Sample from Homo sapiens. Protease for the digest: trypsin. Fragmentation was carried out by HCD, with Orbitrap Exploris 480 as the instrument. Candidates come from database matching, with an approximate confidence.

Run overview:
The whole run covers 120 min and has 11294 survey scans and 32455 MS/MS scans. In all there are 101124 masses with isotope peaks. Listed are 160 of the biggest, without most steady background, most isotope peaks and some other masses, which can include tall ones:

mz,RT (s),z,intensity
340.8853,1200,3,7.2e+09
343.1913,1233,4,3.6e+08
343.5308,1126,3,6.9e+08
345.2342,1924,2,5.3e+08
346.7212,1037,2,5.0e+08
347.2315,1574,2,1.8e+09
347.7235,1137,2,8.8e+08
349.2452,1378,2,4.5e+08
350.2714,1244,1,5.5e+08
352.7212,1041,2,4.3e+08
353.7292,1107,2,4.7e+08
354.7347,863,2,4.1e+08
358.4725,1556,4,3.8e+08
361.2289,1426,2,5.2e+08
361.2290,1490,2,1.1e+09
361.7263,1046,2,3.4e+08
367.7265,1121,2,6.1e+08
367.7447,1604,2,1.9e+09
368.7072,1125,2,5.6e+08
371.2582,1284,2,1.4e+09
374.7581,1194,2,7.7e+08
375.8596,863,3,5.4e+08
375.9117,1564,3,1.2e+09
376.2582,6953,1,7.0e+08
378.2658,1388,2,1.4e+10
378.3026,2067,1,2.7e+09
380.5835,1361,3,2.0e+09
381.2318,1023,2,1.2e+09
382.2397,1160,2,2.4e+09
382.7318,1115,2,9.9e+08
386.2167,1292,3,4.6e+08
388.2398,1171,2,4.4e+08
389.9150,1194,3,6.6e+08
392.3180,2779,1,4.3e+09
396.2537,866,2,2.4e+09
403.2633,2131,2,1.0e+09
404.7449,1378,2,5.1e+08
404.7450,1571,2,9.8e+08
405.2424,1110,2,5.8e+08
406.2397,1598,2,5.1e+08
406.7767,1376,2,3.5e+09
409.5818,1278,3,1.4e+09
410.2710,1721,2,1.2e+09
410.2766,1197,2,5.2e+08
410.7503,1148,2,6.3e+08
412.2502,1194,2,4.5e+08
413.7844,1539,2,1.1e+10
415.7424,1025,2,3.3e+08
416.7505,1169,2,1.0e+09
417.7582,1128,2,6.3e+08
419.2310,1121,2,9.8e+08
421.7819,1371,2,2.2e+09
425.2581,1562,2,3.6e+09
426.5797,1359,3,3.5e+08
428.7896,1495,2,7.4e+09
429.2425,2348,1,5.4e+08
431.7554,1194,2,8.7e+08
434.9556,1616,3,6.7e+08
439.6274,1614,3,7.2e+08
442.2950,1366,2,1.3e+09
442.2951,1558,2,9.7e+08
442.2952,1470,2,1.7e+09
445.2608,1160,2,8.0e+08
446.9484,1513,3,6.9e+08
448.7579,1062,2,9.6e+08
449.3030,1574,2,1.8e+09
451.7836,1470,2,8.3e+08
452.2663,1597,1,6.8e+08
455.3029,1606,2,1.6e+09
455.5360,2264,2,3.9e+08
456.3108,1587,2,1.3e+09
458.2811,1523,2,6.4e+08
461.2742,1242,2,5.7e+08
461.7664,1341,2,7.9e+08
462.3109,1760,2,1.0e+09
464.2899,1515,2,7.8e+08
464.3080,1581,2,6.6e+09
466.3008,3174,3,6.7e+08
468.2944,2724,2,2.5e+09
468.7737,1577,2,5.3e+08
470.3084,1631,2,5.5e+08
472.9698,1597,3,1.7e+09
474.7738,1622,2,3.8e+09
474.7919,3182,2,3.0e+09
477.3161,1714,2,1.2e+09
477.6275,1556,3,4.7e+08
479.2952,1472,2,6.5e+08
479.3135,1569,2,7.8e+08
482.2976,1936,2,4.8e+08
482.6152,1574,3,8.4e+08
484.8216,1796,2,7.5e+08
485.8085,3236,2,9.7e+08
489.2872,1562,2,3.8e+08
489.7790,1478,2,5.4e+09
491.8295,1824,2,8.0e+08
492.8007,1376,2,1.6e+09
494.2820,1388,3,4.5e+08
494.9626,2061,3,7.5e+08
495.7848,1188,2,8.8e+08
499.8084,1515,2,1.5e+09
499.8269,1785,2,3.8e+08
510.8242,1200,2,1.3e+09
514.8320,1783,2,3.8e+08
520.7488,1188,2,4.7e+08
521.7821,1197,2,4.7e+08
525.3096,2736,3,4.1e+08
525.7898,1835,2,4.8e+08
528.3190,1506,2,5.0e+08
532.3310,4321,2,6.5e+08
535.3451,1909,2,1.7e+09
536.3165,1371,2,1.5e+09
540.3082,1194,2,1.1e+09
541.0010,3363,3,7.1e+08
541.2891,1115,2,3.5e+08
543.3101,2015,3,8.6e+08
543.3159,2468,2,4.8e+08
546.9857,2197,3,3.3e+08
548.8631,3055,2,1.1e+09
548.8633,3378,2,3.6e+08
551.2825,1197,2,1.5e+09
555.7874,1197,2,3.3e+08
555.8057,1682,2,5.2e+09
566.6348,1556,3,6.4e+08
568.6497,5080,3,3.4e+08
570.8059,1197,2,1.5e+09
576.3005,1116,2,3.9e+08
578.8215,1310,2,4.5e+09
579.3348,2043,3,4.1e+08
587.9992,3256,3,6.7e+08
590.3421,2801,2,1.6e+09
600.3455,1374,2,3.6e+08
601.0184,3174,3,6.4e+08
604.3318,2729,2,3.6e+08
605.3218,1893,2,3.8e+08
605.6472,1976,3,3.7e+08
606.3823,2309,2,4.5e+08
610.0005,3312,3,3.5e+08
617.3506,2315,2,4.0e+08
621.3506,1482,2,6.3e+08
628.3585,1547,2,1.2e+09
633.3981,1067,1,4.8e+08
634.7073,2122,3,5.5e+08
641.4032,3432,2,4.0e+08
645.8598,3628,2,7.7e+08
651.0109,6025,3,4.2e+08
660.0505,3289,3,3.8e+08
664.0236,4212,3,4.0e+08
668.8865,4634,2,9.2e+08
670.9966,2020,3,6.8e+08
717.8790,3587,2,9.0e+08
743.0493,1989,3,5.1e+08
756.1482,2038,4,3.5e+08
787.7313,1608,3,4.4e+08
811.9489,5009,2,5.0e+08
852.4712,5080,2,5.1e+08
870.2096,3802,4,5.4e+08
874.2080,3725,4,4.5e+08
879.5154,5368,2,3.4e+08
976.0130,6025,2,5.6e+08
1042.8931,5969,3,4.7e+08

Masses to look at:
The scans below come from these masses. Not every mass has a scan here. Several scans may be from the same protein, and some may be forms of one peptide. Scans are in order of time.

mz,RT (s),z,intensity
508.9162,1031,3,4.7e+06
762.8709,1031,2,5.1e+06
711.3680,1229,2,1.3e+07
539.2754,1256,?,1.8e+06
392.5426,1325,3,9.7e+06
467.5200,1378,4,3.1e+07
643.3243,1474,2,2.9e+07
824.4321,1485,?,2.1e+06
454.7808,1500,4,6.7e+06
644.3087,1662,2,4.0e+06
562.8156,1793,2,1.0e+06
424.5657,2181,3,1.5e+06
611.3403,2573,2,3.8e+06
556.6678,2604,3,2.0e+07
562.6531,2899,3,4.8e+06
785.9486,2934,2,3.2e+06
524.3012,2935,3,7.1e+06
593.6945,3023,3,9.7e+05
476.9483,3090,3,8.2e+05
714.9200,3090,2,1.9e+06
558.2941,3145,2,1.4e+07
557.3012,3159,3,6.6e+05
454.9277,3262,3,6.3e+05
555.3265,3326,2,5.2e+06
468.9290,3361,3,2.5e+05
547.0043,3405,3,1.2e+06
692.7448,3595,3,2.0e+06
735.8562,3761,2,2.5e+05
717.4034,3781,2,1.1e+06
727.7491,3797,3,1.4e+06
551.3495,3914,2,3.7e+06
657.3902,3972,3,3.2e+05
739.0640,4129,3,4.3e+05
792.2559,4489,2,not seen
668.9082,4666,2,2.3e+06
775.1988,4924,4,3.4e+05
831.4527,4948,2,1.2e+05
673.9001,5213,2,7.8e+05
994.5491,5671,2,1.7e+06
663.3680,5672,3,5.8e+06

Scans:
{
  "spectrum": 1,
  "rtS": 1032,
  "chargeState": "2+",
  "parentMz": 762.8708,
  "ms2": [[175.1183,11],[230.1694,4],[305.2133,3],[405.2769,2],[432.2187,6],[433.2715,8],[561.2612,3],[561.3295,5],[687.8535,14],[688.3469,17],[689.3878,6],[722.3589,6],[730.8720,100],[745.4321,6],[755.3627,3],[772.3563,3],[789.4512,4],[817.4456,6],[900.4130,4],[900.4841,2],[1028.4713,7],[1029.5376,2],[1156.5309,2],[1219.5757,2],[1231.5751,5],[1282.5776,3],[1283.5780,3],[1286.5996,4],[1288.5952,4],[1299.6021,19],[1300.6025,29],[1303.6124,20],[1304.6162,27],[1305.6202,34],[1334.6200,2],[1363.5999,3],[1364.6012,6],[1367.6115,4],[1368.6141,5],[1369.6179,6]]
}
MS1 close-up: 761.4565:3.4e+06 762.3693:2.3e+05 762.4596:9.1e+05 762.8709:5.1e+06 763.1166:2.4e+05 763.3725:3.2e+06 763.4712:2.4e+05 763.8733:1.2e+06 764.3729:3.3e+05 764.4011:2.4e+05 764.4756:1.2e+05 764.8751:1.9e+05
Annotation: 175.1183 y1+, 432.2187 y3+, 561.2612 y4+, 433.2715 b1+, 561.3295 b2+, 689.3878 b3+, 817.4456 b4+, 772.3563 y6-CH4SO+, 900.4130 y7-CH4SO+, 1028.4713 y8-CH4SO+, 900.4841 b5-CH4SO+, 405.2769 a1+, 789.4512 a4+, 730.8720 precursor-CH4SO++, 305.2133 intact tag
Best match: [TMTpro]-QQQQM[Oxidation]EQER [0.90]
Source protein: Plectin (PLEC, Q15149)

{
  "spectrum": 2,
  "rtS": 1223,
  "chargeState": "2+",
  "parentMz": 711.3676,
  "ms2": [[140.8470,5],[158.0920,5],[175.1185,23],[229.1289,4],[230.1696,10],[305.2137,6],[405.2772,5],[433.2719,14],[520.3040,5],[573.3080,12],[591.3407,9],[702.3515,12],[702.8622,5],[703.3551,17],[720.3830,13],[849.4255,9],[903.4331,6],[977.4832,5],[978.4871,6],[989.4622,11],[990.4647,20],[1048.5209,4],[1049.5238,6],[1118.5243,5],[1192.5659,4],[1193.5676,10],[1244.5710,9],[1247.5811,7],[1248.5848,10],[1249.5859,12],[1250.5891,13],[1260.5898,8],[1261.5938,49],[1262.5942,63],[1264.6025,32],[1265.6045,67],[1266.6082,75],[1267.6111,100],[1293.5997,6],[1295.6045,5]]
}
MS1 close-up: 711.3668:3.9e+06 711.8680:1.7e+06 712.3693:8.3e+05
Annotation: 175.1185 y1+, 573.3080 y5+, 702.3515 y6+, 989.4622 y9+, 433.2719 b1+, 520.3040 b2+, 591.3407 b3+, 720.3830 b4+, 849.4255 b5+, 977.4832 b6+, 1048.5209 b7+, 158.0920 y1-NH3+, 229.1289 y2-NH3+, 703.3551 b4-NH3+, 405.2772 a1+, 305.2137 intact tag, 978.4871 b6+ isotope
Best match: [TMTpro]-QSAEEQAQAR [0.99]
Source protein: Plectin (PLEC, Q15149)

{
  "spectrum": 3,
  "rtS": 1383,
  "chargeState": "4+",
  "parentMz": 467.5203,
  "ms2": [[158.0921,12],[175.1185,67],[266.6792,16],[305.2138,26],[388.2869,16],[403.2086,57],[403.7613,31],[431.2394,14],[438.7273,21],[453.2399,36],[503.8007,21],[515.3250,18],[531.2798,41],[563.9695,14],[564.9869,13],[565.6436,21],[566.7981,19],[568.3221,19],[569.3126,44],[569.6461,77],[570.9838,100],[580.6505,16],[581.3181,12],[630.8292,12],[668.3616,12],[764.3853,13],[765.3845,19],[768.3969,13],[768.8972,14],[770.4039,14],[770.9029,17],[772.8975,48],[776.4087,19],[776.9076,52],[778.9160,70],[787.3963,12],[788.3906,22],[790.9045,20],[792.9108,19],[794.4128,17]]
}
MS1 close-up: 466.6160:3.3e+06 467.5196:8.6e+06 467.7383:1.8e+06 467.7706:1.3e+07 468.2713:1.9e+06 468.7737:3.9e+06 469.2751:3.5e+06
Annotation: 175.1185 y1+, 403.7613 y4++, 503.8007 y6++, 568.3221 y7++, 668.3616 y9++, 266.6792 b2++, 431.2394 b5++, 531.2798 b7++, 566.7981 b8++, 630.8292 b9++, 564.9869 b10+++, 158.0921 y1-NH3+, 515.3250 b2-NH3+, 305.2138 intact tag
Best match: [TMTpro]-ARAEEAEAQK[TMTpro]R [0.99]
Source protein: Plectin (PLEC, Q15149)

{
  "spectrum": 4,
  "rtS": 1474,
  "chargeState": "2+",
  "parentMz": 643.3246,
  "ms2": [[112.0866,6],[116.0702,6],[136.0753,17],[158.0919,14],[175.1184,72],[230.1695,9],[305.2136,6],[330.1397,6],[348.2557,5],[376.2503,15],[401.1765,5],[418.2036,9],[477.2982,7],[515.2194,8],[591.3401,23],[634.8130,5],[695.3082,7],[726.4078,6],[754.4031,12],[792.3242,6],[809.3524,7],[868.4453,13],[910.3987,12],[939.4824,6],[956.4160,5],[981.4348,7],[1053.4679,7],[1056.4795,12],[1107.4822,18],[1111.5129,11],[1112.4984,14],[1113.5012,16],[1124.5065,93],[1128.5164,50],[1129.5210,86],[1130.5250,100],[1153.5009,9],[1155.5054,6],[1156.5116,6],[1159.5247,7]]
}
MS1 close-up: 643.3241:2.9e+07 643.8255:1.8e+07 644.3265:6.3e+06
Annotation: 175.1184 y1+, 418.2036 y4+, 695.3082 y6+, 809.3524 y7+, 910.3987 y8+, 376.2503 b1+, 477.2982 b2+, 591.3401 b3+, 754.4031 b4+, 868.4453 b5+, 939.4824 b6+, 158.0919 y1-NH3+, 330.1397 y3-NH3+, 401.1765 y4-NH3+, 515.2194 y5-NH3+, 792.3242 y7-NH3+, 348.2557 a1+, 726.4078 a4+, 634.8130 precursor-NH3++, 112.0866 immonium R-NH3, 136.0753 immonium Y, 305.2136 intact tag
Best match: [TMTpro]-ATNYNAGDR [0.99]
Source protein: Lysozyme C (LYZ, P61626)

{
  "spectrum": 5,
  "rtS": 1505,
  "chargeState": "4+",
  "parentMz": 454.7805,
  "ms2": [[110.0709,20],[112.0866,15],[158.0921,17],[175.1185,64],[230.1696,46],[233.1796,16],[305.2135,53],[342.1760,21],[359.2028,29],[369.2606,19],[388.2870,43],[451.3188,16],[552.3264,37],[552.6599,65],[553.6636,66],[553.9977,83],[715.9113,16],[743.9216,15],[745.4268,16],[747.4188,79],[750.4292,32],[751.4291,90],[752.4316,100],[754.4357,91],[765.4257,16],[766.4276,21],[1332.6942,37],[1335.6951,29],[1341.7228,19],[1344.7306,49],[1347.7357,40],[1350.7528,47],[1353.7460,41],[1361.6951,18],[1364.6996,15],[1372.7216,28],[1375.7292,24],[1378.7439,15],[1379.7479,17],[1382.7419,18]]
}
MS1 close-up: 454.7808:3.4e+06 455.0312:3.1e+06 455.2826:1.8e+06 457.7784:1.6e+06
Annotation: 175.1185 y1+, 359.2028 y3+, 369.2606 b1++, 158.0921 y1-NH3+, 342.1760 y3-NH3+, 112.0866 immonium R-NH3, 305.2135 intact tag
Best match: [TMTpro]-K[TMTpro]QC[Carbamidomethyl]K[TMTpro]PSR [0.90]
Source protein: Insulin-like growth factor-binding protein 5 (IGFBP5, P24593)

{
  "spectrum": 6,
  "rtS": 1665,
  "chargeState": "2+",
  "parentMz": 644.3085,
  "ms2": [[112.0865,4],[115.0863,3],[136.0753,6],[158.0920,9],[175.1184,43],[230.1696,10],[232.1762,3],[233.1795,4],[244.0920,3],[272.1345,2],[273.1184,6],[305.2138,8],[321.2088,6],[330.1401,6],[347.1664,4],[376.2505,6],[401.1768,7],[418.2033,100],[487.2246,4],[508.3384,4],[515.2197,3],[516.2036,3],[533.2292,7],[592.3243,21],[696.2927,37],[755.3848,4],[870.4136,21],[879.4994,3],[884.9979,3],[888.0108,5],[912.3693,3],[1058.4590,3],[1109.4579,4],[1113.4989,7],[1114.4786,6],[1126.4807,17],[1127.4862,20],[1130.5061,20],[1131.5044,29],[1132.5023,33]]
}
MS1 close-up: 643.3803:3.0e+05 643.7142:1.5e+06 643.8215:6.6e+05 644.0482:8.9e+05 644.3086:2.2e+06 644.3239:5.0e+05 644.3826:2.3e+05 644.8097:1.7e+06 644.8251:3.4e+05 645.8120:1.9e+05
Against scan 4, this peptide measures about 1.97 Da heavier. Recurring here: scan 4's b1+, y1+ and y4+. Moved by the same mass: scan 4's b5+ to 870.4136, y8+ to 912.3693.
Annotation: 175.1184 y1+, 347.1664 y3+, 418.2033 y4+, 533.2292 y5+, 696.2927 y6+, 912.3693 y8+, 376.2505 b1+, 592.3243 b3+, 755.3848 b4+, 870.4136 b5+, 1113.4989 b8+, 158.0920 y1-NH3+, 272.1345 y2-H2O+, 273.1184 y2-NH3+, 330.1401 y3-NH3+, 401.1768 y4-NH3+, 515.2197 y5-H2O+, 516.2036 y5-NH3+, 244.0920 int N[Deamidated]AG, 112.0865 immonium R-NH3, 136.0753 immonium Y, 305.2138 intact tag
Best match: [TMTpro]-ATN[Deamidated]YN[Deamidated]AGDR [0.99]
Source protein: Lysozyme C (LYZ, P61626)

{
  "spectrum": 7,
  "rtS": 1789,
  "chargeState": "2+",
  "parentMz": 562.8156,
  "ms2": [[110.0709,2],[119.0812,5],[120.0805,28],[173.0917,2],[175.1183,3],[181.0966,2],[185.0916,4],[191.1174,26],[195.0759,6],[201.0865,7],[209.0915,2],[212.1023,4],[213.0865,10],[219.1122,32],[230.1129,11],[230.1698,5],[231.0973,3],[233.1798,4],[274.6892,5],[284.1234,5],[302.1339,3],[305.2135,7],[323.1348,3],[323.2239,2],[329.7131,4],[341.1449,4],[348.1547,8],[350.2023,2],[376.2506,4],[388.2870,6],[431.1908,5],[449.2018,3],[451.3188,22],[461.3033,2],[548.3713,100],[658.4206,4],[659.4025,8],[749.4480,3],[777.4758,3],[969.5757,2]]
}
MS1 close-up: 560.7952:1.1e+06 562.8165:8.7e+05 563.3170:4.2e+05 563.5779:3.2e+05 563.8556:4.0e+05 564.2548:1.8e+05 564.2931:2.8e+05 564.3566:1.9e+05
Annotation: 451.3188 y1+, 548.3713 y2+, 777.4758 y4+, 219.1122 b2+, 348.1547 b3+, 449.2018 b4+, 658.4206 y3-H2O+, 659.4025 y3-NH3+, 431.1908 b4-H2O+, 191.1174 a2+, 173.0917 int AE-CO, 201.0865 int AE, 212.1023 int TQ-H2O, 213.0865 int ET-H2O, 230.1129 int TQ, 231.0973 int ET, 284.1234 int AET-H2O, 302.1339 int AET, 120.0805 immonium F, 305.2135 intact tag
Best match: FAETQPK[TMTpro] [0.98]
Source protein: Elongation factor 1-gamma (EEF1G, P26641)

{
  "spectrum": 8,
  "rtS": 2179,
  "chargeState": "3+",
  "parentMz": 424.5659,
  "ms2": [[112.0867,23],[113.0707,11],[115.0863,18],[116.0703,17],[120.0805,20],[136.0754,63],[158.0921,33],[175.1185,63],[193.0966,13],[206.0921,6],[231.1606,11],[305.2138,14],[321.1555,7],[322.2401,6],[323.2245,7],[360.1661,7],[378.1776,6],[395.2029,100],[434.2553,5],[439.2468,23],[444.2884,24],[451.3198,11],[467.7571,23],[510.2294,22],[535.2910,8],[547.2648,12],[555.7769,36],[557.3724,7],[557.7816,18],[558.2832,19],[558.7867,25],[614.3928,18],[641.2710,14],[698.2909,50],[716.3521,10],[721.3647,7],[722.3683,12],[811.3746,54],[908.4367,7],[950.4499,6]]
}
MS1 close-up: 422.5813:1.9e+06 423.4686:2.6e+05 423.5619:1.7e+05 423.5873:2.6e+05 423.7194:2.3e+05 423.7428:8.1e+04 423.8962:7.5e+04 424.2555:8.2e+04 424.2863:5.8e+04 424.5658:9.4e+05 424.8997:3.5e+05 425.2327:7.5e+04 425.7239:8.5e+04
Annotation: 175.1185 y1+, 395.2029 y3+, 510.2294 y4+, 641.2710 y5+, 698.2909 y6+, 811.3746 y7+, 231.1606 b1++, 439.2468 b5++, 467.7571 b6++, 158.0921 y1-NH3+, 321.1555 y2-NH3+, 378.1776 y3-NH3+, 557.3724 b2-NH3+, 614.3928 b3-NH3+, 112.0867 immonium R-NH3, 136.0754 immonium Y, 305.2138 intact tag
Best match: [TMTpro]-RLGMDGYR [0.99]
Source protein: Lysozyme C (LYZ, P61626)

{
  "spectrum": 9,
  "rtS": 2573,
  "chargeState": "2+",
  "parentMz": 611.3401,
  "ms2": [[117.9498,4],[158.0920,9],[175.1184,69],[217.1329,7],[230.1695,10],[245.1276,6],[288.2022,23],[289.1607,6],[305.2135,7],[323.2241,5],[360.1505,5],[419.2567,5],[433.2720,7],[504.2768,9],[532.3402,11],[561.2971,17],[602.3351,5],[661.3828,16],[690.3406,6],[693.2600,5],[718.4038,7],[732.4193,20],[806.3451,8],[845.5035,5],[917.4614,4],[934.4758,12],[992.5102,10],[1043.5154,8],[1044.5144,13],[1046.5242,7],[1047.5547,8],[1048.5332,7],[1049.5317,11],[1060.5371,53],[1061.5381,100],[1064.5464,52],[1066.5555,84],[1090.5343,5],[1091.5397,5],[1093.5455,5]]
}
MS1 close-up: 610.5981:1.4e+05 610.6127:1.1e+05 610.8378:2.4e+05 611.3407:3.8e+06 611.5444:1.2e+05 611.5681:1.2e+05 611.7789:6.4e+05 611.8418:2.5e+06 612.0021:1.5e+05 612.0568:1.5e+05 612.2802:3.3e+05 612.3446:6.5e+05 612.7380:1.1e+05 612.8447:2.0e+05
Annotation: 175.1184 y1+, 288.2022 y2+, 504.2768 y4+, 690.3406 y6+, 419.2567 b1+, 532.3402 b2+, 718.4038 b4+, 934.4758 b6+, 1047.5547 b7+, 158.0920 y1-NH3+, 602.3351 precursor-H2O++, 305.2135 intact tag
Best match: [TMTpro]-NLGESEIR [0.75]; alternatively [TMTpro]-NLEGSEIR [0.20]
The peaks leave doubt about the order of one residue pair.
Source protein: 26S proteasome non-ATPase regulatory subunit 6 (PSMD6, Q15008), if the peptide is right

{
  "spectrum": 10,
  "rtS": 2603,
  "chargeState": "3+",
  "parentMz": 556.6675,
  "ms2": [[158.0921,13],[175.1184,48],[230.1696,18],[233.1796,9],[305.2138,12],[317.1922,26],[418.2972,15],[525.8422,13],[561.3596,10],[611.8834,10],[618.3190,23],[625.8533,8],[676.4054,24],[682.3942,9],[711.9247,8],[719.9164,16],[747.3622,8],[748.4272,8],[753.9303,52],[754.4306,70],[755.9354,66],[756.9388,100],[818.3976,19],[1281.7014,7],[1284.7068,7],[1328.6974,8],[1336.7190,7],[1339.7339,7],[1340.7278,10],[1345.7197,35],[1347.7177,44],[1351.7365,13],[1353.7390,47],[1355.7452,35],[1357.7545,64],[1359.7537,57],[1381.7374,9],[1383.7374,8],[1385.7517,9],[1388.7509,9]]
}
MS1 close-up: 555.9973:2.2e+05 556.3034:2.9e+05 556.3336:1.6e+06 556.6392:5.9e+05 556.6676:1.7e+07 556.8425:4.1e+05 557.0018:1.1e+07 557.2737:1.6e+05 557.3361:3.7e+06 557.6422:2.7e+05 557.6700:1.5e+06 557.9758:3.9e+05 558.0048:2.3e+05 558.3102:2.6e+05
Annotation: 175.1184 y1+, 317.1922 y3+, 618.3190 y6+, 747.3622 y7+, 818.3976 y8+, 625.8533 y9++, 418.2972 b1+, 525.8422 b4++, 561.3596 b5++, 611.8834 b6++, 676.4054 b7++, 711.9247 b8++, 158.0921 y1-NH3+, 305.2138 intact tag
Best match: [TMTpro]-LK[TMTpro]AEATEAAR [0.99]
Source protein: Plectin (PLEC, Q15149)

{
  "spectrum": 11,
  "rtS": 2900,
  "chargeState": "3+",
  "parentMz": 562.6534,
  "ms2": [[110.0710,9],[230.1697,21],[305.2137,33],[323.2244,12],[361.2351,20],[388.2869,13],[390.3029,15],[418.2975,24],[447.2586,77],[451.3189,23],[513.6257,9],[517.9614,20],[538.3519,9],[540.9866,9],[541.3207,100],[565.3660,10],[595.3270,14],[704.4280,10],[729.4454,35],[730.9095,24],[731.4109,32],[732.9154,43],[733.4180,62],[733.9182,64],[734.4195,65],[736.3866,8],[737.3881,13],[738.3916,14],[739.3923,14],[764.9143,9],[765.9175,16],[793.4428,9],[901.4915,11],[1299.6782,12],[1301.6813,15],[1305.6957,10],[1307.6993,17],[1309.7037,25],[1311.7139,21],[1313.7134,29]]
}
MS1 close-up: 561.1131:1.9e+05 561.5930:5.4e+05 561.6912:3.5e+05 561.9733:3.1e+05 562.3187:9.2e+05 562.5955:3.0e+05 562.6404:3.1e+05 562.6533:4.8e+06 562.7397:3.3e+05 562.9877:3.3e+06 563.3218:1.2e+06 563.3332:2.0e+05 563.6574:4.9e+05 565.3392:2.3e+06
Annotation: 451.3189 y1+, 565.3660 y2+, 361.2351 y3++, 447.2586 y5++, 418.2975 b1+, 793.4428 b4+, 729.4454 b4-CH4SO+, 901.4915 b6-CH4SO+, 390.3029 a1+, 541.3207 precursor-CH4SO+++, 305.2137 intact tag
Best match: [TMTpro]-LM[Oxidation]LDGDRNK[TMTpro] [0.99]
Source protein: Plastin-3 (PLS3, P13797)

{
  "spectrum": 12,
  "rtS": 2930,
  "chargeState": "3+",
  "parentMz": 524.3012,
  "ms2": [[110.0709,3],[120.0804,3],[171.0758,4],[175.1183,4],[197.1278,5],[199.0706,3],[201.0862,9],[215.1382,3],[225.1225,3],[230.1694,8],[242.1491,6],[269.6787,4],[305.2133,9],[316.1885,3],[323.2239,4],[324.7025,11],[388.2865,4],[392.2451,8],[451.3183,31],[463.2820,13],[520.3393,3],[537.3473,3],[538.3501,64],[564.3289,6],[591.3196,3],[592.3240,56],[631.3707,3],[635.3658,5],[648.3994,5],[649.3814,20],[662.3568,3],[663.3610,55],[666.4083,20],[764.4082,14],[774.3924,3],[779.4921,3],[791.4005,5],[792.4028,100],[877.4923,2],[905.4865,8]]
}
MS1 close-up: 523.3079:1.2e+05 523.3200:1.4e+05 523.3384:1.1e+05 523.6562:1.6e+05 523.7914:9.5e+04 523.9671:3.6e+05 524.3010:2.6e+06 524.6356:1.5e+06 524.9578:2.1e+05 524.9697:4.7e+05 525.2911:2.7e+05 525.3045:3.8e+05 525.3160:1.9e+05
Annotation: 451.3183 y1+, 538.3501 y2+, 269.6787 y2++, 666.4083 y3+, 779.4921 y4+, 392.2451 b1+, 463.2820 b2+, 592.3240 b3+, 663.3610 b4+, 792.4028 b5+, 905.4865 b6+, 520.3393 y2-H2O+, 648.3994 y3-H2O+, 649.3814 y3-NH3+, 324.7025 y3-H2O++, 774.3924 b5-H2O+, 564.3289 a3+, 635.3658 a4+, 764.4082 a5+, 877.4923 a6+, 201.0862 int AE, 242.1491 int LQ, 305.2133 intact tag
Best match: [TMTpro]-SAEAELQSK[TMTpro] [0.99]
Source protein: Plectin (PLEC, Q15149)

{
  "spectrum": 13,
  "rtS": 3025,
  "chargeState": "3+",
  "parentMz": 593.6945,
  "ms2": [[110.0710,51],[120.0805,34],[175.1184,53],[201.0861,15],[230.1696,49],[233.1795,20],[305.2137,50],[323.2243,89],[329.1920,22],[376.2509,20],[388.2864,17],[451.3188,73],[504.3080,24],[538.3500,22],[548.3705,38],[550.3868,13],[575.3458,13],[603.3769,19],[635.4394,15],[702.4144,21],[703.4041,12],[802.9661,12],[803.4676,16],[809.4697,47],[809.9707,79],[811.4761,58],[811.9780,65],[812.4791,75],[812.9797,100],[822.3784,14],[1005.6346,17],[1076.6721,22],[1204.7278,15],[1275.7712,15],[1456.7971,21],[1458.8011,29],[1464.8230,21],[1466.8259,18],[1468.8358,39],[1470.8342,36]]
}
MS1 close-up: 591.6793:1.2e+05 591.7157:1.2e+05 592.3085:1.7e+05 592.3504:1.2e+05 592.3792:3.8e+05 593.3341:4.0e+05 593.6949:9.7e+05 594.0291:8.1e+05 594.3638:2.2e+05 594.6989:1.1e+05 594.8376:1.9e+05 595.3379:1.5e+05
Annotation: 175.1184 y1+, 1005.6346 y6+, 1076.6721 y7+, 1204.7278 y8+, 1275.7712 y9+, 702.4144 y10++, 376.2509 b1+, 504.3080 b2+, 575.3458 b3+, 703.4041 b4+, 305.2137 intact tag
Best match: [TMTpro]-AQAQAAAE[Methyl]K[TMTpro]LR [0.85]
Source protein: Plectin (PLEC, Q15149)

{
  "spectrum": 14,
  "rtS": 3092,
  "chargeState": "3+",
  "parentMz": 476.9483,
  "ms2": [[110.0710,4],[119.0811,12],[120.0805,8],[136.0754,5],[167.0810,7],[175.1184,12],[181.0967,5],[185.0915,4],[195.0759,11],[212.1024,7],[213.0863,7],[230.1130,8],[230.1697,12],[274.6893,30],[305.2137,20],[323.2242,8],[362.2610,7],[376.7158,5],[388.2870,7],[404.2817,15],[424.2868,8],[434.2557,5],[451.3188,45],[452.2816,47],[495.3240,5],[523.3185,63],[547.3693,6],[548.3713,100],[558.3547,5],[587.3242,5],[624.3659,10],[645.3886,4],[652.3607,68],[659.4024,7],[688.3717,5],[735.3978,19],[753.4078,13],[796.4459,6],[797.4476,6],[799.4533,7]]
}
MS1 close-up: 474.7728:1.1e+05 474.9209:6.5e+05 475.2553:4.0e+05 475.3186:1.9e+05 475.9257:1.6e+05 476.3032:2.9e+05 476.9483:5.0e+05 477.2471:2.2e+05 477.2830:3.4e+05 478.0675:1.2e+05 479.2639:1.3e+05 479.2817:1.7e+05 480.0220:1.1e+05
Compared with scan 7, this peptide measures about 304.21 Da heavier. Shared peaks include that scan's y1+ and y2+. Shifted by that mass: that scan's b2+ to 523.3185, b3+ to 652.3607, b4+ to 753.4078.
Annotation: 451.3188 y1+, 548.3713 y2+, 274.6893 y2++, 452.2816 b1+, 523.3185 b2+, 652.3607 b3+, 753.4078 b4+, 659.4024 y3-NH3+, 735.3978 b4-H2O+, 424.2868 a1+, 495.3240 a2+, 624.3659 a3+, 212.1024 int TQ-H2O, 230.1130 int TQ, 120.0805 immonium F, 305.2137 intact tag
Best match: [TMTpro]-FAETQPK[TMTpro] [0.98]
Source protein: Elongation factor 1-gamma (EEF1G, P26641)

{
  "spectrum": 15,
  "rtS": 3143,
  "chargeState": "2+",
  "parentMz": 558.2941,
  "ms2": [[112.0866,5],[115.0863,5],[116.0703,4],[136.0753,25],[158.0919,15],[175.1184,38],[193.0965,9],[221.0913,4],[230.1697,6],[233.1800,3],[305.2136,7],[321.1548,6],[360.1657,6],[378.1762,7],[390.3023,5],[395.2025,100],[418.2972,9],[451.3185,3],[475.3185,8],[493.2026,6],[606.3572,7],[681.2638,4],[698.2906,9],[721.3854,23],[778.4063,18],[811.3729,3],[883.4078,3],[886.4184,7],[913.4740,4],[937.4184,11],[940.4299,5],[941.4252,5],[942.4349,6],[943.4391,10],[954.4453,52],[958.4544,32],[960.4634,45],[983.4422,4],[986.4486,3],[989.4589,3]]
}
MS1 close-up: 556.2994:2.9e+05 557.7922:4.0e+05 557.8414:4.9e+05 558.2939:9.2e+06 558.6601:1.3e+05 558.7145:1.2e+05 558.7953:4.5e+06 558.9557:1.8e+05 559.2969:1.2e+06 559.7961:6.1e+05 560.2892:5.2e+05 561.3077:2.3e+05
Compared with scan 8, the neutral mass is about 156.10 Da lighter. Recurring here: scan 8's y1+, y3+ and y6+.
Annotation: 175.1184 y1+, 395.2025 y3+, 698.2906 y6+, 418.2972 b1+, 475.3185 b2+, 606.3572 b3+, 721.3854 b4+, 778.4063 b5+, 158.0919 y1-NH3+, 321.1548 y2-NH3+, 378.1762 y3-NH3+, 493.2026 y4-NH3+, 681.2638 y6-NH3+, 390.3023 a1+, 193.0965 int GY-CO, 221.0913 int GY, 112.0866 immonium R-NH3, 136.0753 immonium Y, 305.2136 intact tag
Best match: [TMTpro]-LGMDGYR [0.99]
Source protein: Lysozyme C (LYZ, P61626)

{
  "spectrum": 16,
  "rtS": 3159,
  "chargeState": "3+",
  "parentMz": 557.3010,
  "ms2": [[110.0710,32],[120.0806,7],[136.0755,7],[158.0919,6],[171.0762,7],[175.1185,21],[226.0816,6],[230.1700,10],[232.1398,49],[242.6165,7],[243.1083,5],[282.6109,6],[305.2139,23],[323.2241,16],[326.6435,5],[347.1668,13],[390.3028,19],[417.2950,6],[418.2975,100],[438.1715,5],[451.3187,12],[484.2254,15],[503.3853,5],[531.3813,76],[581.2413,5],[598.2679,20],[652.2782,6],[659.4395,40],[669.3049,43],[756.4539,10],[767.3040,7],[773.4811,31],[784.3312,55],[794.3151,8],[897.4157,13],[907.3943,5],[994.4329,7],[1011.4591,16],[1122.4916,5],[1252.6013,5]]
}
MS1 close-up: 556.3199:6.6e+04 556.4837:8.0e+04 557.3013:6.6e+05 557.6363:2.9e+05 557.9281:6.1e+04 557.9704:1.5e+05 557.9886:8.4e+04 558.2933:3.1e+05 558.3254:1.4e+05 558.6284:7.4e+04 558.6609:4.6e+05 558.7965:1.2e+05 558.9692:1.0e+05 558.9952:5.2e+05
Annotation: 175.1185 y1+, 232.1398 y2+, 347.1668 y3+, 484.2254 y4+, 242.6165 y4++, 598.2679 y5+, 669.3049 y6+, 784.3312 y7+, 897.4157 y8+, 1011.4591 y9+, 1252.6013 y11+, 418.2975 b1+, 531.3813 b2+, 659.4395 b3+, 773.4811 b4+, 158.0919 y1-NH3+, 581.2413 y5-NH3+, 652.2782 y6-NH3+, 326.6435 y6-NH3++, 767.3040 y7-NH3+, 994.4329 y9-NH3+, 1122.4916 y10-NH3+, 756.4539 b4-NH3+, 390.3028 a1+, 503.3853 a2+, 243.1083 int QN, 438.1715 int DANH, 110.0710 immonium H, 305.2139 intact tag
Best match: [TMTpro]-LIQNLDANHDGR [0.99]
Source protein: Protein S100-A16 (S100A16, Q96FQ6)

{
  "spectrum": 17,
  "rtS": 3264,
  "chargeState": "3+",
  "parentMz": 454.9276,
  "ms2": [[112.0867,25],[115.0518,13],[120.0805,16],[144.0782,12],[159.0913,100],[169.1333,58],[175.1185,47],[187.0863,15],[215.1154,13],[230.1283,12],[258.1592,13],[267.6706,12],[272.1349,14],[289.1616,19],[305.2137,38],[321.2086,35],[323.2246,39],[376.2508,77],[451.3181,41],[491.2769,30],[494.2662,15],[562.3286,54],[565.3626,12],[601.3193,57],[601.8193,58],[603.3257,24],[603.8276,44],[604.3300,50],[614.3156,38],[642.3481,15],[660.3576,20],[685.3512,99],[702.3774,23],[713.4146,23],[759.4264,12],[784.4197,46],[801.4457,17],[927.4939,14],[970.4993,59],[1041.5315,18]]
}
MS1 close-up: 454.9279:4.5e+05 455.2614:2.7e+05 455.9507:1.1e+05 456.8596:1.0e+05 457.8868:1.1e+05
Annotation: 175.1185 y1+, 289.1616 y2+, 702.3774 y5+, 801.4457 y6+, 494.2662 y7++, 376.2508 b1+, 562.3286 b2+, 272.1349 y2-NH3+, 614.3156 y4-NH3+, 685.3512 y5-NH3+, 784.4197 y6-NH3+, 970.4993 y7-NH3+, 112.0867 immonium R-NH3, 159.0913 immonium W, 305.2137 intact tag
Best match: [TMTpro]-AWVAWRNR [0.99]
Source protein: Lysozyme C (LYZ, P61626)

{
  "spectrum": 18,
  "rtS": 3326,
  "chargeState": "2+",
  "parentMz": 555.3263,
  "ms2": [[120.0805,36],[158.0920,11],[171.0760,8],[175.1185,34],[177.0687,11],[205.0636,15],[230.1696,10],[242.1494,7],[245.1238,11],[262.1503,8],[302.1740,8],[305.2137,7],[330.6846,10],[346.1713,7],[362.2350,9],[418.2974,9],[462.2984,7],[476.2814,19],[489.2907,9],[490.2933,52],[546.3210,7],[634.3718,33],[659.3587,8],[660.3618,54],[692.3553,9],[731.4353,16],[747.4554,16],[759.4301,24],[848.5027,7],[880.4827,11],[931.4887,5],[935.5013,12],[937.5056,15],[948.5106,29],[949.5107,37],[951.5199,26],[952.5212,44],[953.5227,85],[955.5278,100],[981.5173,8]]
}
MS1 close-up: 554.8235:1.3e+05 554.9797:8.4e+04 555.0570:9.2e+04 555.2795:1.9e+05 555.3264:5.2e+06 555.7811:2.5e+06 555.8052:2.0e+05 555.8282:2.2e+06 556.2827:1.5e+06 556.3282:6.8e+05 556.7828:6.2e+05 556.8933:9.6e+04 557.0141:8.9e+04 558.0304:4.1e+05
Annotation: 175.1185 y1+, 262.1503 y2+, 476.2814 y4+, 692.3553 y6+, 418.2974 b1+, 634.3718 b3+, 747.4554 b4+, 848.5027 b5+, 158.0920 y1-NH3+, 245.1238 y2-NH3+, 346.1713 y3-NH3+, 546.3210 precursor-H2O++, 305.2137 intact tag
Best match: [TMTpro]-LSELTSR [0.99]
Source protein: LIM and senescent cell antigen-like-containing domain protein 2 (LIMS2, Q7Z4I7)

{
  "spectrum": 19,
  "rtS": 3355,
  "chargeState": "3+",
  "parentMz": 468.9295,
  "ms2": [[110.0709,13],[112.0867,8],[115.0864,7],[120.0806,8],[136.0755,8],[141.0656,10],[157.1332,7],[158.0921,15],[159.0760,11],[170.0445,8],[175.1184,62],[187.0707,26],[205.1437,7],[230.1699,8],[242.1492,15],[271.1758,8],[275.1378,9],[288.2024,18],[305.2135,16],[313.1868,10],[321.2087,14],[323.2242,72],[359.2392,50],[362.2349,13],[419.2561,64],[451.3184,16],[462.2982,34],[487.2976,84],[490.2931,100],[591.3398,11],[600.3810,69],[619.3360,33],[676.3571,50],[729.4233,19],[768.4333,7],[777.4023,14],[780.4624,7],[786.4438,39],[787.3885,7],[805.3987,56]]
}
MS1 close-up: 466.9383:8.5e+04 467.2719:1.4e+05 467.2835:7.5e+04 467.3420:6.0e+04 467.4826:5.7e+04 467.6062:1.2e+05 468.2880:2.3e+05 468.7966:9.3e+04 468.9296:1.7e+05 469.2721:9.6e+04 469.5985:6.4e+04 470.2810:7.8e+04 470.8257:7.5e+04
Annotation: 175.1184 y1+, 288.2024 y2+, 359.2392 y3+, 487.2976 y4+, 600.3810 y5+, 729.4233 y6+, 786.4438 y7+, 362.2349 b1+, 419.2561 b2+, 490.2931 b3+, 619.3360 b4+, 676.3571 b5+, 805.3987 b6+, 158.0921 y1-NH3+, 271.1758 y2-NH3+, 768.4333 y7-H2O+, 787.3885 b6-H2O+, 462.2982 a3+, 591.3398 a4+, 777.4023 a6+, 159.0760 int EG-CO, 187.0707 int EG, 242.1492 int LQ, 313.1868 int LQA, 112.0867 immonium R-NH3, 305.2135 intact tag
Best match: [TMTpro]-GGAEGELQALR [0.99]
Source protein: Plectin (PLEC, Q15149)

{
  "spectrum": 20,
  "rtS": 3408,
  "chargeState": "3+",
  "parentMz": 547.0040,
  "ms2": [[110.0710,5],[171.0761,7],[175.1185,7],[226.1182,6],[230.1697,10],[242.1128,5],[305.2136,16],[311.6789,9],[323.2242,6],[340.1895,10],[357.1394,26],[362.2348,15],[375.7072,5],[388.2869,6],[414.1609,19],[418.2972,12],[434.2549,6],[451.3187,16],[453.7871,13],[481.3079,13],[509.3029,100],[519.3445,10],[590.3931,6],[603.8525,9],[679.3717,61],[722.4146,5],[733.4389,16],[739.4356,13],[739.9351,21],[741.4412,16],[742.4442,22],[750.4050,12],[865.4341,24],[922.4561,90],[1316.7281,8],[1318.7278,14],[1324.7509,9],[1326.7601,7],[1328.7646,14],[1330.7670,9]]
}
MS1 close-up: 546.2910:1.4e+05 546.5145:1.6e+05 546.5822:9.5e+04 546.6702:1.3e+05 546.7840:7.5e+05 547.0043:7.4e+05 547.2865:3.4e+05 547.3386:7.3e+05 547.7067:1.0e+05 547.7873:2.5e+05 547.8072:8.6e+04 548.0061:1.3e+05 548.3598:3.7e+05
Annotation: 451.3187 y1+, 453.7871 y5++, 418.2972 b1+, 519.3445 b2+, 733.4389 b4+, 590.3931 y2-NH3+, 305.2136 intact tag
Best match: [TMTpro]-LTVDEAVRK[TMTpro] [0.70]
Source protein: Plectin (PLEC, Q15149), if the peptide is right

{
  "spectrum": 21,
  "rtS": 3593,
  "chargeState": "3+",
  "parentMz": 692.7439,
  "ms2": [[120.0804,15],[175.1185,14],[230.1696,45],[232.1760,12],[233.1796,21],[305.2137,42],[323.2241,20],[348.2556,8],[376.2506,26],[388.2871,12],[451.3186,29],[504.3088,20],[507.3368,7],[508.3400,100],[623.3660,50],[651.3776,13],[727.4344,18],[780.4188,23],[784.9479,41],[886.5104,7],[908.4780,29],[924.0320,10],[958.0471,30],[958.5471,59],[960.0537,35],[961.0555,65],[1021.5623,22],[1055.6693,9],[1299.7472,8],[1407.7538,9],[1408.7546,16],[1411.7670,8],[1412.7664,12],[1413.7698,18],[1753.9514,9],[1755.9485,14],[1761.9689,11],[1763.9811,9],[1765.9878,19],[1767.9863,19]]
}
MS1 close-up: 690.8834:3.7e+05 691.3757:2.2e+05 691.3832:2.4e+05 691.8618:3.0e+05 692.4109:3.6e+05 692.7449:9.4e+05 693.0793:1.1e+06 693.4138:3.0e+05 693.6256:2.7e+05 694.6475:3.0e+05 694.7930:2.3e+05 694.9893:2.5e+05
Annotation: 451.3186 y1+, 508.3400 y2+, 623.3660 y3+, 1055.6693 y4+, 376.2506 b1+, 504.3088 b2+, 651.3776 b3+, 780.4188 b4+, 908.4780 b5+, 1021.5623 b6+, 727.4344 b7++, 784.9479 b8++, 348.2556 a1+, 120.0804 immonium F, 305.2137 intact tag
Best match: [TMTpro]-AQFEQLK[TMTpro]DGK[TMTpro] [0.99]
Source protein: Plectin (PLEC, Q15149)

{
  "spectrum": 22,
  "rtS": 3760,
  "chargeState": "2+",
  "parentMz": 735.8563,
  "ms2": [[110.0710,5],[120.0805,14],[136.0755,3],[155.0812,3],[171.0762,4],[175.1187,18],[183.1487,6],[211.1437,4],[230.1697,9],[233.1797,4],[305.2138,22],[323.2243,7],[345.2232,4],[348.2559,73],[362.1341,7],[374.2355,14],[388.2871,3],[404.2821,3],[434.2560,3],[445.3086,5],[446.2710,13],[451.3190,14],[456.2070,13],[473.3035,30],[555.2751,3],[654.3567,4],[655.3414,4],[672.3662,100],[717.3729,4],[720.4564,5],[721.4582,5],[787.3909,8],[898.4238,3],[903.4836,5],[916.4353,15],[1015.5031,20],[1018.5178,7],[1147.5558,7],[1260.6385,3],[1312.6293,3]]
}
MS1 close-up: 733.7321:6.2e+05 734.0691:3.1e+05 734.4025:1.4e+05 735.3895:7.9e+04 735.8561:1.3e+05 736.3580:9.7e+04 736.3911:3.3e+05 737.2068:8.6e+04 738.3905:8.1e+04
Annotation: 175.1187 y1+, 345.2232 y3+, 446.2710 y4+, 672.3662 y6+, 787.3909 y7+, 916.4353 y8+, 1015.5031 y9+, 456.2070 b1+, 555.2751 b2+, 654.3567 y6-H2O+, 655.3414 y6-NH3+, 898.4238 y8-H2O+, 305.2138 intact tag
Best match: [TMTpro]-C[Trioxidation]VEDPETGLR [0.90]
Source protein: Plectin (PLEC, Q15149)

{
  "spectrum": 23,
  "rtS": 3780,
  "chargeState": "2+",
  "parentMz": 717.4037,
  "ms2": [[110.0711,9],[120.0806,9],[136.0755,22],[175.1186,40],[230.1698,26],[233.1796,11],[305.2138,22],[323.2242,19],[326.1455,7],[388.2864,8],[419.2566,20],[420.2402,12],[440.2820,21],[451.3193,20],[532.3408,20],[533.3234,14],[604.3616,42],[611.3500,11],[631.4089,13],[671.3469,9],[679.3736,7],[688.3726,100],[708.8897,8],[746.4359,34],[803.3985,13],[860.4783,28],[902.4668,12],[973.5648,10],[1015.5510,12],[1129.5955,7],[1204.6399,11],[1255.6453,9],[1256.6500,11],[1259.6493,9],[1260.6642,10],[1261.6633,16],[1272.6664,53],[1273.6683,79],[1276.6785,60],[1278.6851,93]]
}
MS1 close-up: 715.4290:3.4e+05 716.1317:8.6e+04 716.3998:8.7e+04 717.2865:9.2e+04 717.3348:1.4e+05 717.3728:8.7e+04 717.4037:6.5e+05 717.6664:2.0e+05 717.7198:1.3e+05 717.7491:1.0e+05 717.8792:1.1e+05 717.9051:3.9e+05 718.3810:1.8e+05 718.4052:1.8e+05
Annotation: 175.1186 y1+, 688.3726 y6+, 803.3985 y7+, 902.4668 y8+, 1015.5510 y9+, 419.2566 b1+, 532.3408 b2+, 631.4089 b3+, 746.4359 b4+, 860.4783 b5+, 973.5648 b6+, 671.3469 y6-NH3+, 708.8897 precursor-NH3++, 305.2138 intact tag
Best match: [TMTpro]-NLVDNITGQR [0.99]
Source protein: Plectin (PLEC, Q15149)

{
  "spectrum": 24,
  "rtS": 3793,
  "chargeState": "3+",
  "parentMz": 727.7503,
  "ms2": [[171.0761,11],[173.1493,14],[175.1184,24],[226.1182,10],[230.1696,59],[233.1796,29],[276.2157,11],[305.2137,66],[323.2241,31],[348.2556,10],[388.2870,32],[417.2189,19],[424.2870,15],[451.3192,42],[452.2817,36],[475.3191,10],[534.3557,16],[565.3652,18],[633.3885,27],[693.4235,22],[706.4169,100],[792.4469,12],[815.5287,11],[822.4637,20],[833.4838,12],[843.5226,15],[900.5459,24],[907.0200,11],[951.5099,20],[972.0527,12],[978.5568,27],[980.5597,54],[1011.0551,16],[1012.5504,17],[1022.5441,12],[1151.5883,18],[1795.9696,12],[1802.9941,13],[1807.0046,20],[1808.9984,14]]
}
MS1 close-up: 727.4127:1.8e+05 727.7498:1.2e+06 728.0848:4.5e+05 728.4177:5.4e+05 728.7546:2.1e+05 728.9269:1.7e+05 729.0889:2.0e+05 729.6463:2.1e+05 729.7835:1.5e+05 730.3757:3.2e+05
Annotation: 451.3192 y1+, 452.2817 b1+, 565.3652 b2+, 693.4235 b3+, 822.4637 b4+, 951.5099 b5+, 1022.5441 b6+, 1151.5883 b7+, 792.4469 b8++, 534.3557 y2-CH4SO+, 424.2870 a1+, 706.4169 precursor-CH4SO+++, 633.3885 int AEK[TMTpro], 305.2137 intact tag
Best match: [TMTpro]-FLQEEAEK[TMTpro]M[Oxidation]K[TMTpro] [0.99]
Source protein: Plectin (PLEC, Q15149)

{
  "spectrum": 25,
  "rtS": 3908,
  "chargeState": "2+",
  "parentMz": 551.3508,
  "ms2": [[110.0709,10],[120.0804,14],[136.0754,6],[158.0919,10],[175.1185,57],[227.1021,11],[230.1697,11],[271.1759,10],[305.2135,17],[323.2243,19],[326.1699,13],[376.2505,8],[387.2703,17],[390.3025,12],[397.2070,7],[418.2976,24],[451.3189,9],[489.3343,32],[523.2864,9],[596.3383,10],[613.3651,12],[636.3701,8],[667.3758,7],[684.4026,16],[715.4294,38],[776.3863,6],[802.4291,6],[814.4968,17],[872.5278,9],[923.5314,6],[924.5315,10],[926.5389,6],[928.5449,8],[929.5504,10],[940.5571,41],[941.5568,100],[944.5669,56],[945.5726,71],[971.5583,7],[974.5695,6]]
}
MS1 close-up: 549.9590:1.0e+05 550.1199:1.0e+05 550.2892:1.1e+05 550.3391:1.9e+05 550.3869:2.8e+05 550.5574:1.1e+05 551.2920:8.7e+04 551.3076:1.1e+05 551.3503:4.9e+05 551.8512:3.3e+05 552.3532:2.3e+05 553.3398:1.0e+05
Annotation: 175.1185 y1+, 387.2703 y3+, 613.3651 y5+, 684.4026 y6+, 418.2976 b1+, 489.3343 b2+, 715.4294 b4+, 814.4968 b5+, 158.0919 y1-NH3+, 271.1759 y2-NH3+, 596.3383 y5-NH3+, 667.3758 y6-NH3+, 390.3025 a1+, 326.1699 int PEV, 397.2070 int APEV, 305.2135 intact tag
Best match: [TMTpro]-IAPEVLR [0.30]; alternatively [TMTpro]-LAPEVLR [0.30]; alternatively [TMTpro]-LAPEVIR [0.30]
The sequence fits with Ile and with Leu.
Source protein: Serine/threonine-protein kinase D1 (PRKD1, Q15139) (or a close relative)

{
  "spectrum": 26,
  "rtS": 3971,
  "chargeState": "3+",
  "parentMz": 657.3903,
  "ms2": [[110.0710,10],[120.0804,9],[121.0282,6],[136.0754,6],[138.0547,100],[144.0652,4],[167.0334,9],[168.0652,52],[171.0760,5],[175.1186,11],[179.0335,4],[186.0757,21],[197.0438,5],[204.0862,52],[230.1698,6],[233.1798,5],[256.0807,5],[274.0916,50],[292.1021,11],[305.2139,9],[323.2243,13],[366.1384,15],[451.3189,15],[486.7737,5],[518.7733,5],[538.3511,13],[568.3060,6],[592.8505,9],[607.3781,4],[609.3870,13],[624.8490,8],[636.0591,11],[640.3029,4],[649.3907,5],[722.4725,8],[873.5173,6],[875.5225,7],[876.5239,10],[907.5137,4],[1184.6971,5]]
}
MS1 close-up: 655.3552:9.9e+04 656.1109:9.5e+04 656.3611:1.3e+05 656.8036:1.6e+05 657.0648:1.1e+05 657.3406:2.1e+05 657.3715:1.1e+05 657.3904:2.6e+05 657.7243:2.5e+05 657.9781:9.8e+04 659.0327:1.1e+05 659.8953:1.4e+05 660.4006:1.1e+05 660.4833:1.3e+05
Annotation: 451.3189 y1+, 538.3511 y2+, 609.3870 y3+, 722.4725 y4+, 518.7733 b6++, 568.3060 b7++, 624.8490 b8++, 1184.6971 b8-CH4SO+, 636.0591 precursor-CH4SO+++, 305.2139 intact tag
Best match: [TMTpro]-VRAEM[Oxidation]EVLLASK[TMTpro] [0.90]
Source protein: Plectin (PLEC, Q15149)

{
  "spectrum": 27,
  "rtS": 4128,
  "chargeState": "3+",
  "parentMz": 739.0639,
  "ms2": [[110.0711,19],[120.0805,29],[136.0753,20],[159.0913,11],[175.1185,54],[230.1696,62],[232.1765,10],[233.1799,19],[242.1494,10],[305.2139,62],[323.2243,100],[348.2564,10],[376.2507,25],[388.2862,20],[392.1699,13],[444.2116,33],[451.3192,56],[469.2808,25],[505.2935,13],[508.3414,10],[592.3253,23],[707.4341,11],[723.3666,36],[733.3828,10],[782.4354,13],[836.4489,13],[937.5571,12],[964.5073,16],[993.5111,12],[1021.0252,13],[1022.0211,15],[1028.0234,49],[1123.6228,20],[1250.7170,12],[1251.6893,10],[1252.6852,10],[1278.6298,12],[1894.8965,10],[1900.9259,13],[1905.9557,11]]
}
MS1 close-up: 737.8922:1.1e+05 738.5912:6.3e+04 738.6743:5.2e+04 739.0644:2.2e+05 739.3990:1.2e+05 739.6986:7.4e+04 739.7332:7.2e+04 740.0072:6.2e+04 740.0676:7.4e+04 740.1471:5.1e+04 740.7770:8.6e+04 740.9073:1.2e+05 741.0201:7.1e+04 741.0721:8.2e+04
Annotation: 175.1185 y1+, 392.1699 y3+, 937.5571 y5+, 469.2808 y5++, 1123.6228 y7+, 376.2507 b1+, 505.2935 b2+, 592.3253 b3+, 723.3666 b4+, 836.4489 b5+, 964.5073 b6+, 1278.6298 b9+, 348.2564 a1+, 733.3828 precursor-NH3+++, 305.2139 intact tag
Best match: [TMTpro]-AESMLQQADK[TMTpro]LGC[Carbamidomethyl]R [0.99]
Source protein: Plastin-3 (PLS3, P13797)

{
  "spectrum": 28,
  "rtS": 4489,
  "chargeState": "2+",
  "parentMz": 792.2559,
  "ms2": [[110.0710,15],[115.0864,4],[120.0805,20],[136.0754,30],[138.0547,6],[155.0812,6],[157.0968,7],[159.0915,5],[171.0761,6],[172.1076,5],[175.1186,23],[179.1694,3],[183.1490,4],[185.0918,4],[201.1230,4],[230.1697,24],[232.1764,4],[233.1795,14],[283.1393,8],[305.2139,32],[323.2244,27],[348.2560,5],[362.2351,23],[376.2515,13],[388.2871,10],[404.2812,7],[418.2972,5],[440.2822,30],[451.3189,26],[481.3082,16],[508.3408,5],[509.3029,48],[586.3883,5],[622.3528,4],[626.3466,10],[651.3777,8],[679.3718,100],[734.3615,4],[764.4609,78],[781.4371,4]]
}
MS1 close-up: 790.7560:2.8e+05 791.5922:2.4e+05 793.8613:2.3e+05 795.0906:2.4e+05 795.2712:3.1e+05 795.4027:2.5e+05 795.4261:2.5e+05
Annotation: none
Best match: no confident match

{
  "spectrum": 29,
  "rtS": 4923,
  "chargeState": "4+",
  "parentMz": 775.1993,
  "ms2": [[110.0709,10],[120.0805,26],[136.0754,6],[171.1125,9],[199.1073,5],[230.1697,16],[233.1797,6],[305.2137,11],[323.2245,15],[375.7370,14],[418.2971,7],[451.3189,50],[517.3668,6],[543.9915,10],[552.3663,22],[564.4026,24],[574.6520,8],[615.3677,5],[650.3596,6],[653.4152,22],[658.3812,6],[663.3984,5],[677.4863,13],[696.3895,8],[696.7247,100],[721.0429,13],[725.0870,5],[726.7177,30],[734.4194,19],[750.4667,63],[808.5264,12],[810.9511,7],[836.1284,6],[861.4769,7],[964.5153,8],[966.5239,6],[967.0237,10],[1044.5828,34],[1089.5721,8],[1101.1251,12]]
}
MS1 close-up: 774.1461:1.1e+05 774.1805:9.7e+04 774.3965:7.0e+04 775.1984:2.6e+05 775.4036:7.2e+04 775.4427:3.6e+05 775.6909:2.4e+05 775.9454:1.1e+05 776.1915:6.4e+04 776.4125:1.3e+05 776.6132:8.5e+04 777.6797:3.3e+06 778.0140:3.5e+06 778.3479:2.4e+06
Annotation: 451.3189 y1+, 552.3663 y2+, 653.4152 y3+, 750.4667 y4+, 375.7370 y4++, 543.9915 b6+++, 615.3677 b8+++, 658.3812 b9+++, 1044.5828 b10++, 696.7247 b10+++, 1101.1251 b11++, 734.4194 b11+++, 171.1125 int PT-CO, 199.1073 int PT, 663.3984 int EK[TMTpro]T, 120.0805 immonium F, 305.2137 intact tag
Best match: [TMTpro]-K[TMTpro]DEK[TMTpro]TDTLEDLFPTTK[TMTpro] [0.99]
Source protein: X-ray repair cross-complementing protein 5 (XRCC5, P13010)

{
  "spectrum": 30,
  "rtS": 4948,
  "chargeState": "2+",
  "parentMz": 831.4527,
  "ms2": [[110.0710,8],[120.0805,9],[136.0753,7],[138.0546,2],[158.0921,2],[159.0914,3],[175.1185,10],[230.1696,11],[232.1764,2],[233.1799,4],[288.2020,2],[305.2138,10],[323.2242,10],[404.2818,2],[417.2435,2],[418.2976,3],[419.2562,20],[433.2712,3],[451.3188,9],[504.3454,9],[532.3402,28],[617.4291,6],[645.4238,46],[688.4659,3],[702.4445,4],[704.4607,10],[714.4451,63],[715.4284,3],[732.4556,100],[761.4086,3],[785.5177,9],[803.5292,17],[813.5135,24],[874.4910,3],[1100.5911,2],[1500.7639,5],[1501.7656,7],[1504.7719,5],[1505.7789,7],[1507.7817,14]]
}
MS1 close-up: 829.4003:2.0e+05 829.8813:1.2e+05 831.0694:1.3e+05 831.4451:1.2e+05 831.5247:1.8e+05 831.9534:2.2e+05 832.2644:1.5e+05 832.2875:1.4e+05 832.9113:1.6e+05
Annotation: 175.1185 y1+, 417.2435 y3+, 1100.5911 y9+, 433.2712 b1+, 761.4086 b4+, 874.4910 b5+, 158.0921 y1-NH3+, 305.2138 intact tag
Best match: [TMTpro]-QEQALLEEIER [0.90]
Source protein: Plectin (PLEC, Q15149)

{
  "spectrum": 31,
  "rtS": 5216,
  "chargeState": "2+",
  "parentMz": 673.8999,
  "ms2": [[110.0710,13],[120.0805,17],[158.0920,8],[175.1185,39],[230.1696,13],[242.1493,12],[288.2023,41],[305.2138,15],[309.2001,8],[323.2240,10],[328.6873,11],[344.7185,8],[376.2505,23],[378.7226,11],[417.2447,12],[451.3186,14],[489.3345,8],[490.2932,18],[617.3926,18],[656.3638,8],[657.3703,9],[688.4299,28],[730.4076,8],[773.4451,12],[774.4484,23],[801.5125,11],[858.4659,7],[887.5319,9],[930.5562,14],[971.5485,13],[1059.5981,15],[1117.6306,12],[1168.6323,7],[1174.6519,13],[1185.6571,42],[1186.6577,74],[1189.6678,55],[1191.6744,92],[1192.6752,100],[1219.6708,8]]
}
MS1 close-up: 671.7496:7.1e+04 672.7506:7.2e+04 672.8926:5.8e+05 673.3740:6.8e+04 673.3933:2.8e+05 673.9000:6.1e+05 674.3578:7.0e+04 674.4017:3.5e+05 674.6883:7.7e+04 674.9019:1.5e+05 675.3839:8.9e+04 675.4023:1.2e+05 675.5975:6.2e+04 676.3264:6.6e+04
Annotation: 175.1185 y1+, 288.2023 y2+, 417.2447 y3+, 730.4076 y6+, 858.4659 y7+, 971.5485 y8+, 376.2505 b1+, 489.3345 b2+, 617.3926 b3+, 688.4299 b4+, 801.5125 b5+, 930.5562 b6+, 1059.5981 b7+, 158.0920 y1-NH3+, 305.2138 intact tag
Best match: [TMTpro]-ALQALEELR [0.99]
Source protein: Plectin (PLEC, Q15149)

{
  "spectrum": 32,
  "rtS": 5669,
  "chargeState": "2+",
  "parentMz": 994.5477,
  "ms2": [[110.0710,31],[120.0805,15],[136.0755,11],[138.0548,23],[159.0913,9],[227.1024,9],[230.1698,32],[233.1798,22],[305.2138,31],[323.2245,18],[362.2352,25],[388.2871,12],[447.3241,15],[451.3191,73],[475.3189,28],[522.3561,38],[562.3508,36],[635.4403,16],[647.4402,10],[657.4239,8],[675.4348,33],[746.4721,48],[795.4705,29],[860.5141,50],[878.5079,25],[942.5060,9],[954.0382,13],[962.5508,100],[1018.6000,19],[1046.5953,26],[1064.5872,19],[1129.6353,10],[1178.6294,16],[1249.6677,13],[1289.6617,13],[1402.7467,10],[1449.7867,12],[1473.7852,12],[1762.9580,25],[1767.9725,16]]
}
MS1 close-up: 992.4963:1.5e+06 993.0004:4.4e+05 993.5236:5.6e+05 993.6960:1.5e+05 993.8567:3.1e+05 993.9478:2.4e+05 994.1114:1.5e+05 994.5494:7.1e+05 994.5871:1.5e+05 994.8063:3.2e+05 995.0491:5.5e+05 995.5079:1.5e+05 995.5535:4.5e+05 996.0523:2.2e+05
Annotation: 451.3191 y1+, 522.3561 y2+, 635.4403 y3+, 795.4705 y4+, 942.5060 y5+, 362.2352 b1+, 475.3189 b2+, 562.3508 b3+, 675.4348 b4+, 746.4721 b5+, 860.5141 b6+, 1046.5953 b7+, 878.5079 y5-CH4SO+, 1064.5872 y6-CH4SO+, 1178.6294 y7-CH4SO+, 1249.6677 y8-CH4SO+, 1449.7867 y10-CH4SO+, 657.4239 b4-H2O+, 1129.6353 b8-CH4SO+, 1289.6617 b9-CH4SO+, 1402.7467 b10-CH4SO+, 1473.7852 b11-CH4SO+, 447.3241 a2+, 647.4402 a4+, 1018.6000 a7+, 962.5508 precursor-CH4SO++, 159.0913 immonium W, 305.2138 intact tag
Best match: [TMTpro]-GISLANWM[Oxidation]C[Carbamidomethyl]LAK[TMTpro] [0.99]
Source protein: Lysozyme C (LYZ, P61626)

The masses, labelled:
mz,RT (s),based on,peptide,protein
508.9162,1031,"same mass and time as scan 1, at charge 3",[TMTpro]-QQQQM[Oxidation]EQER,PLEC
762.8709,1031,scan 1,[TMTpro]-QQQQM[Oxidation]EQER,PLEC
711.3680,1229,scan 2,[TMTpro]-QSAEEQAQAR,PLEC
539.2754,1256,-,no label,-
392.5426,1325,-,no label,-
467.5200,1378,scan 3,[TMTpro]-ARAEEAEAQK[TMTpro]R,PLEC
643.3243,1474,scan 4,[TMTpro]-ATNYNAGDR,LYZ
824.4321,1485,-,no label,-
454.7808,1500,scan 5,[TMTpro]-K[TMTpro]QC[Carbamidomethyl]K[TMTpro]PSR,IGFBP5
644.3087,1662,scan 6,[TMTpro]-ATN[Deamidated]YN[Deamidated]AGDR,LYZ
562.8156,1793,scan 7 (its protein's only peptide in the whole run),FAETQPK[TMTpro],EEF1G (rests on one peptide)
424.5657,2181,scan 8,[TMTpro]-RLGMDGYR,LYZ
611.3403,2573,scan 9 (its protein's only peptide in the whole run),[TMTpro]-NLGESEIR (uncertain),"PSMD6, if the peptide is right (rests on one peptide)"
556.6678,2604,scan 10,[TMTpro]-LK[TMTpro]AEATEAAR,PLEC
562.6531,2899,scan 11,[TMTpro]-LM[Oxidation]LDGDRNK[TMTpro],PLS3
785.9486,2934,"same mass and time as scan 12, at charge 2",[TMTpro]-SAEAELQSK[TMTpro],PLEC
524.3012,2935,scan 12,[TMTpro]-SAEAELQSK[TMTpro],PLEC
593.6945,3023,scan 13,[TMTpro]-AQAQAAAE[Methyl]K[TMTpro]LR,PLEC
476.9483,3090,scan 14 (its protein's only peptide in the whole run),[TMTpro]-FAETQPK[TMTpro],EEF1G (rests on one peptide)
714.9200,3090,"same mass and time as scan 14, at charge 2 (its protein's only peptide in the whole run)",[TMTpro]-FAETQPK[TMTpro],EEF1G (rests on one peptide)
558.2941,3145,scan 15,[TMTpro]-LGMDGYR,LYZ
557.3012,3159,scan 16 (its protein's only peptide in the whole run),[TMTpro]-LIQNLDANHDGR,S100A16 (rests on one peptide)
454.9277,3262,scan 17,[TMTpro]-AWVAWRNR,LYZ
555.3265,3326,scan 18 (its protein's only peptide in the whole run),[TMTpro]-LSELTSR,LIMS2 (rests on one peptide)
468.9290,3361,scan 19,[TMTpro]-GGAEGELQALR,PLEC
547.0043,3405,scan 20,[TMTpro]-LTVDEAVRK[TMTpro] (uncertain),"PLEC, if the peptide is right"
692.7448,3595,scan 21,[TMTpro]-AQFEQLK[TMTpro]DGK[TMTpro],PLEC
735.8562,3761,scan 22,[TMTpro]-C[Trioxidation]VEDPETGLR,PLEC
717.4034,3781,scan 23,[TMTpro]-NLVDNITGQR,PLEC
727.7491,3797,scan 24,[TMTpro]-FLQEEAEK[TMTpro]M[Oxidation]K[TMTpro],PLEC
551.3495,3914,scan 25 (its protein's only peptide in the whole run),[TMTpro]-IAPEVLR (I or L uncertain),PRKD1 (or a close relative) (rests on one peptide)
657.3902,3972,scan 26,[TMTpro]-VRAEM[Oxidation]EVLLASK[TMTpro],PLEC
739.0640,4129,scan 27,[TMTpro]-AESMLQQADK[TMTpro]LGC[Carbamidomethyl]R,PLS3
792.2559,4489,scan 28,no label,-
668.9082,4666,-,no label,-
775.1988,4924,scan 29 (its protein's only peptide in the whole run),[TMTpro]-K[TMTpro]DEK[TMTpro]TDTLEDLFPTTK[TMTpro],XRCC5 (rests on one peptide)
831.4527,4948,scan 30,[TMTpro]-QEQALLEEIER,PLEC
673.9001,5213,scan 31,[TMTpro]-ALQALEELR,PLEC
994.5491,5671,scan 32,[TMTpro]-GISLANWM[Oxidation]C[Carbamidomethyl]LAK[TMTpro],LYZ
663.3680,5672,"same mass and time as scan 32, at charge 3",[TMTpro]-GISLANWM[Oxidation]C[Carbamidomethyl]LAK[TMTpro],LYZ

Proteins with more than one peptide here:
- Scans 1, 2, 3, 10, 12, 13, 19, 21, 22, 23, 24, 26, 30 and 31: 14 peptides of Plectin (PLEC, Q15149). These scans cover residues 1387-1397, 1606-1627, 1671-1679, 1710-1718, 1897-1908, 2256-2276, 2349-2358, 2402-2411, 2674-2682, 3463-3472, 3667-3676 and 4438-4447 of its 4684 residues. Scan 20 may belong here too.
- Scans 4, 6, 8, 15, 17 and 32: 5 peptides of Lysozyme C (LYZ, P61626). These scans cover residues 32-51, 60-68 and 126-133 of its 148 residues.
- Scans 11 and 27: 2 peptides of Plastin-3 (PLS3, P13797). These scans cover residues 60-68 and 337-350 of its 630 residues.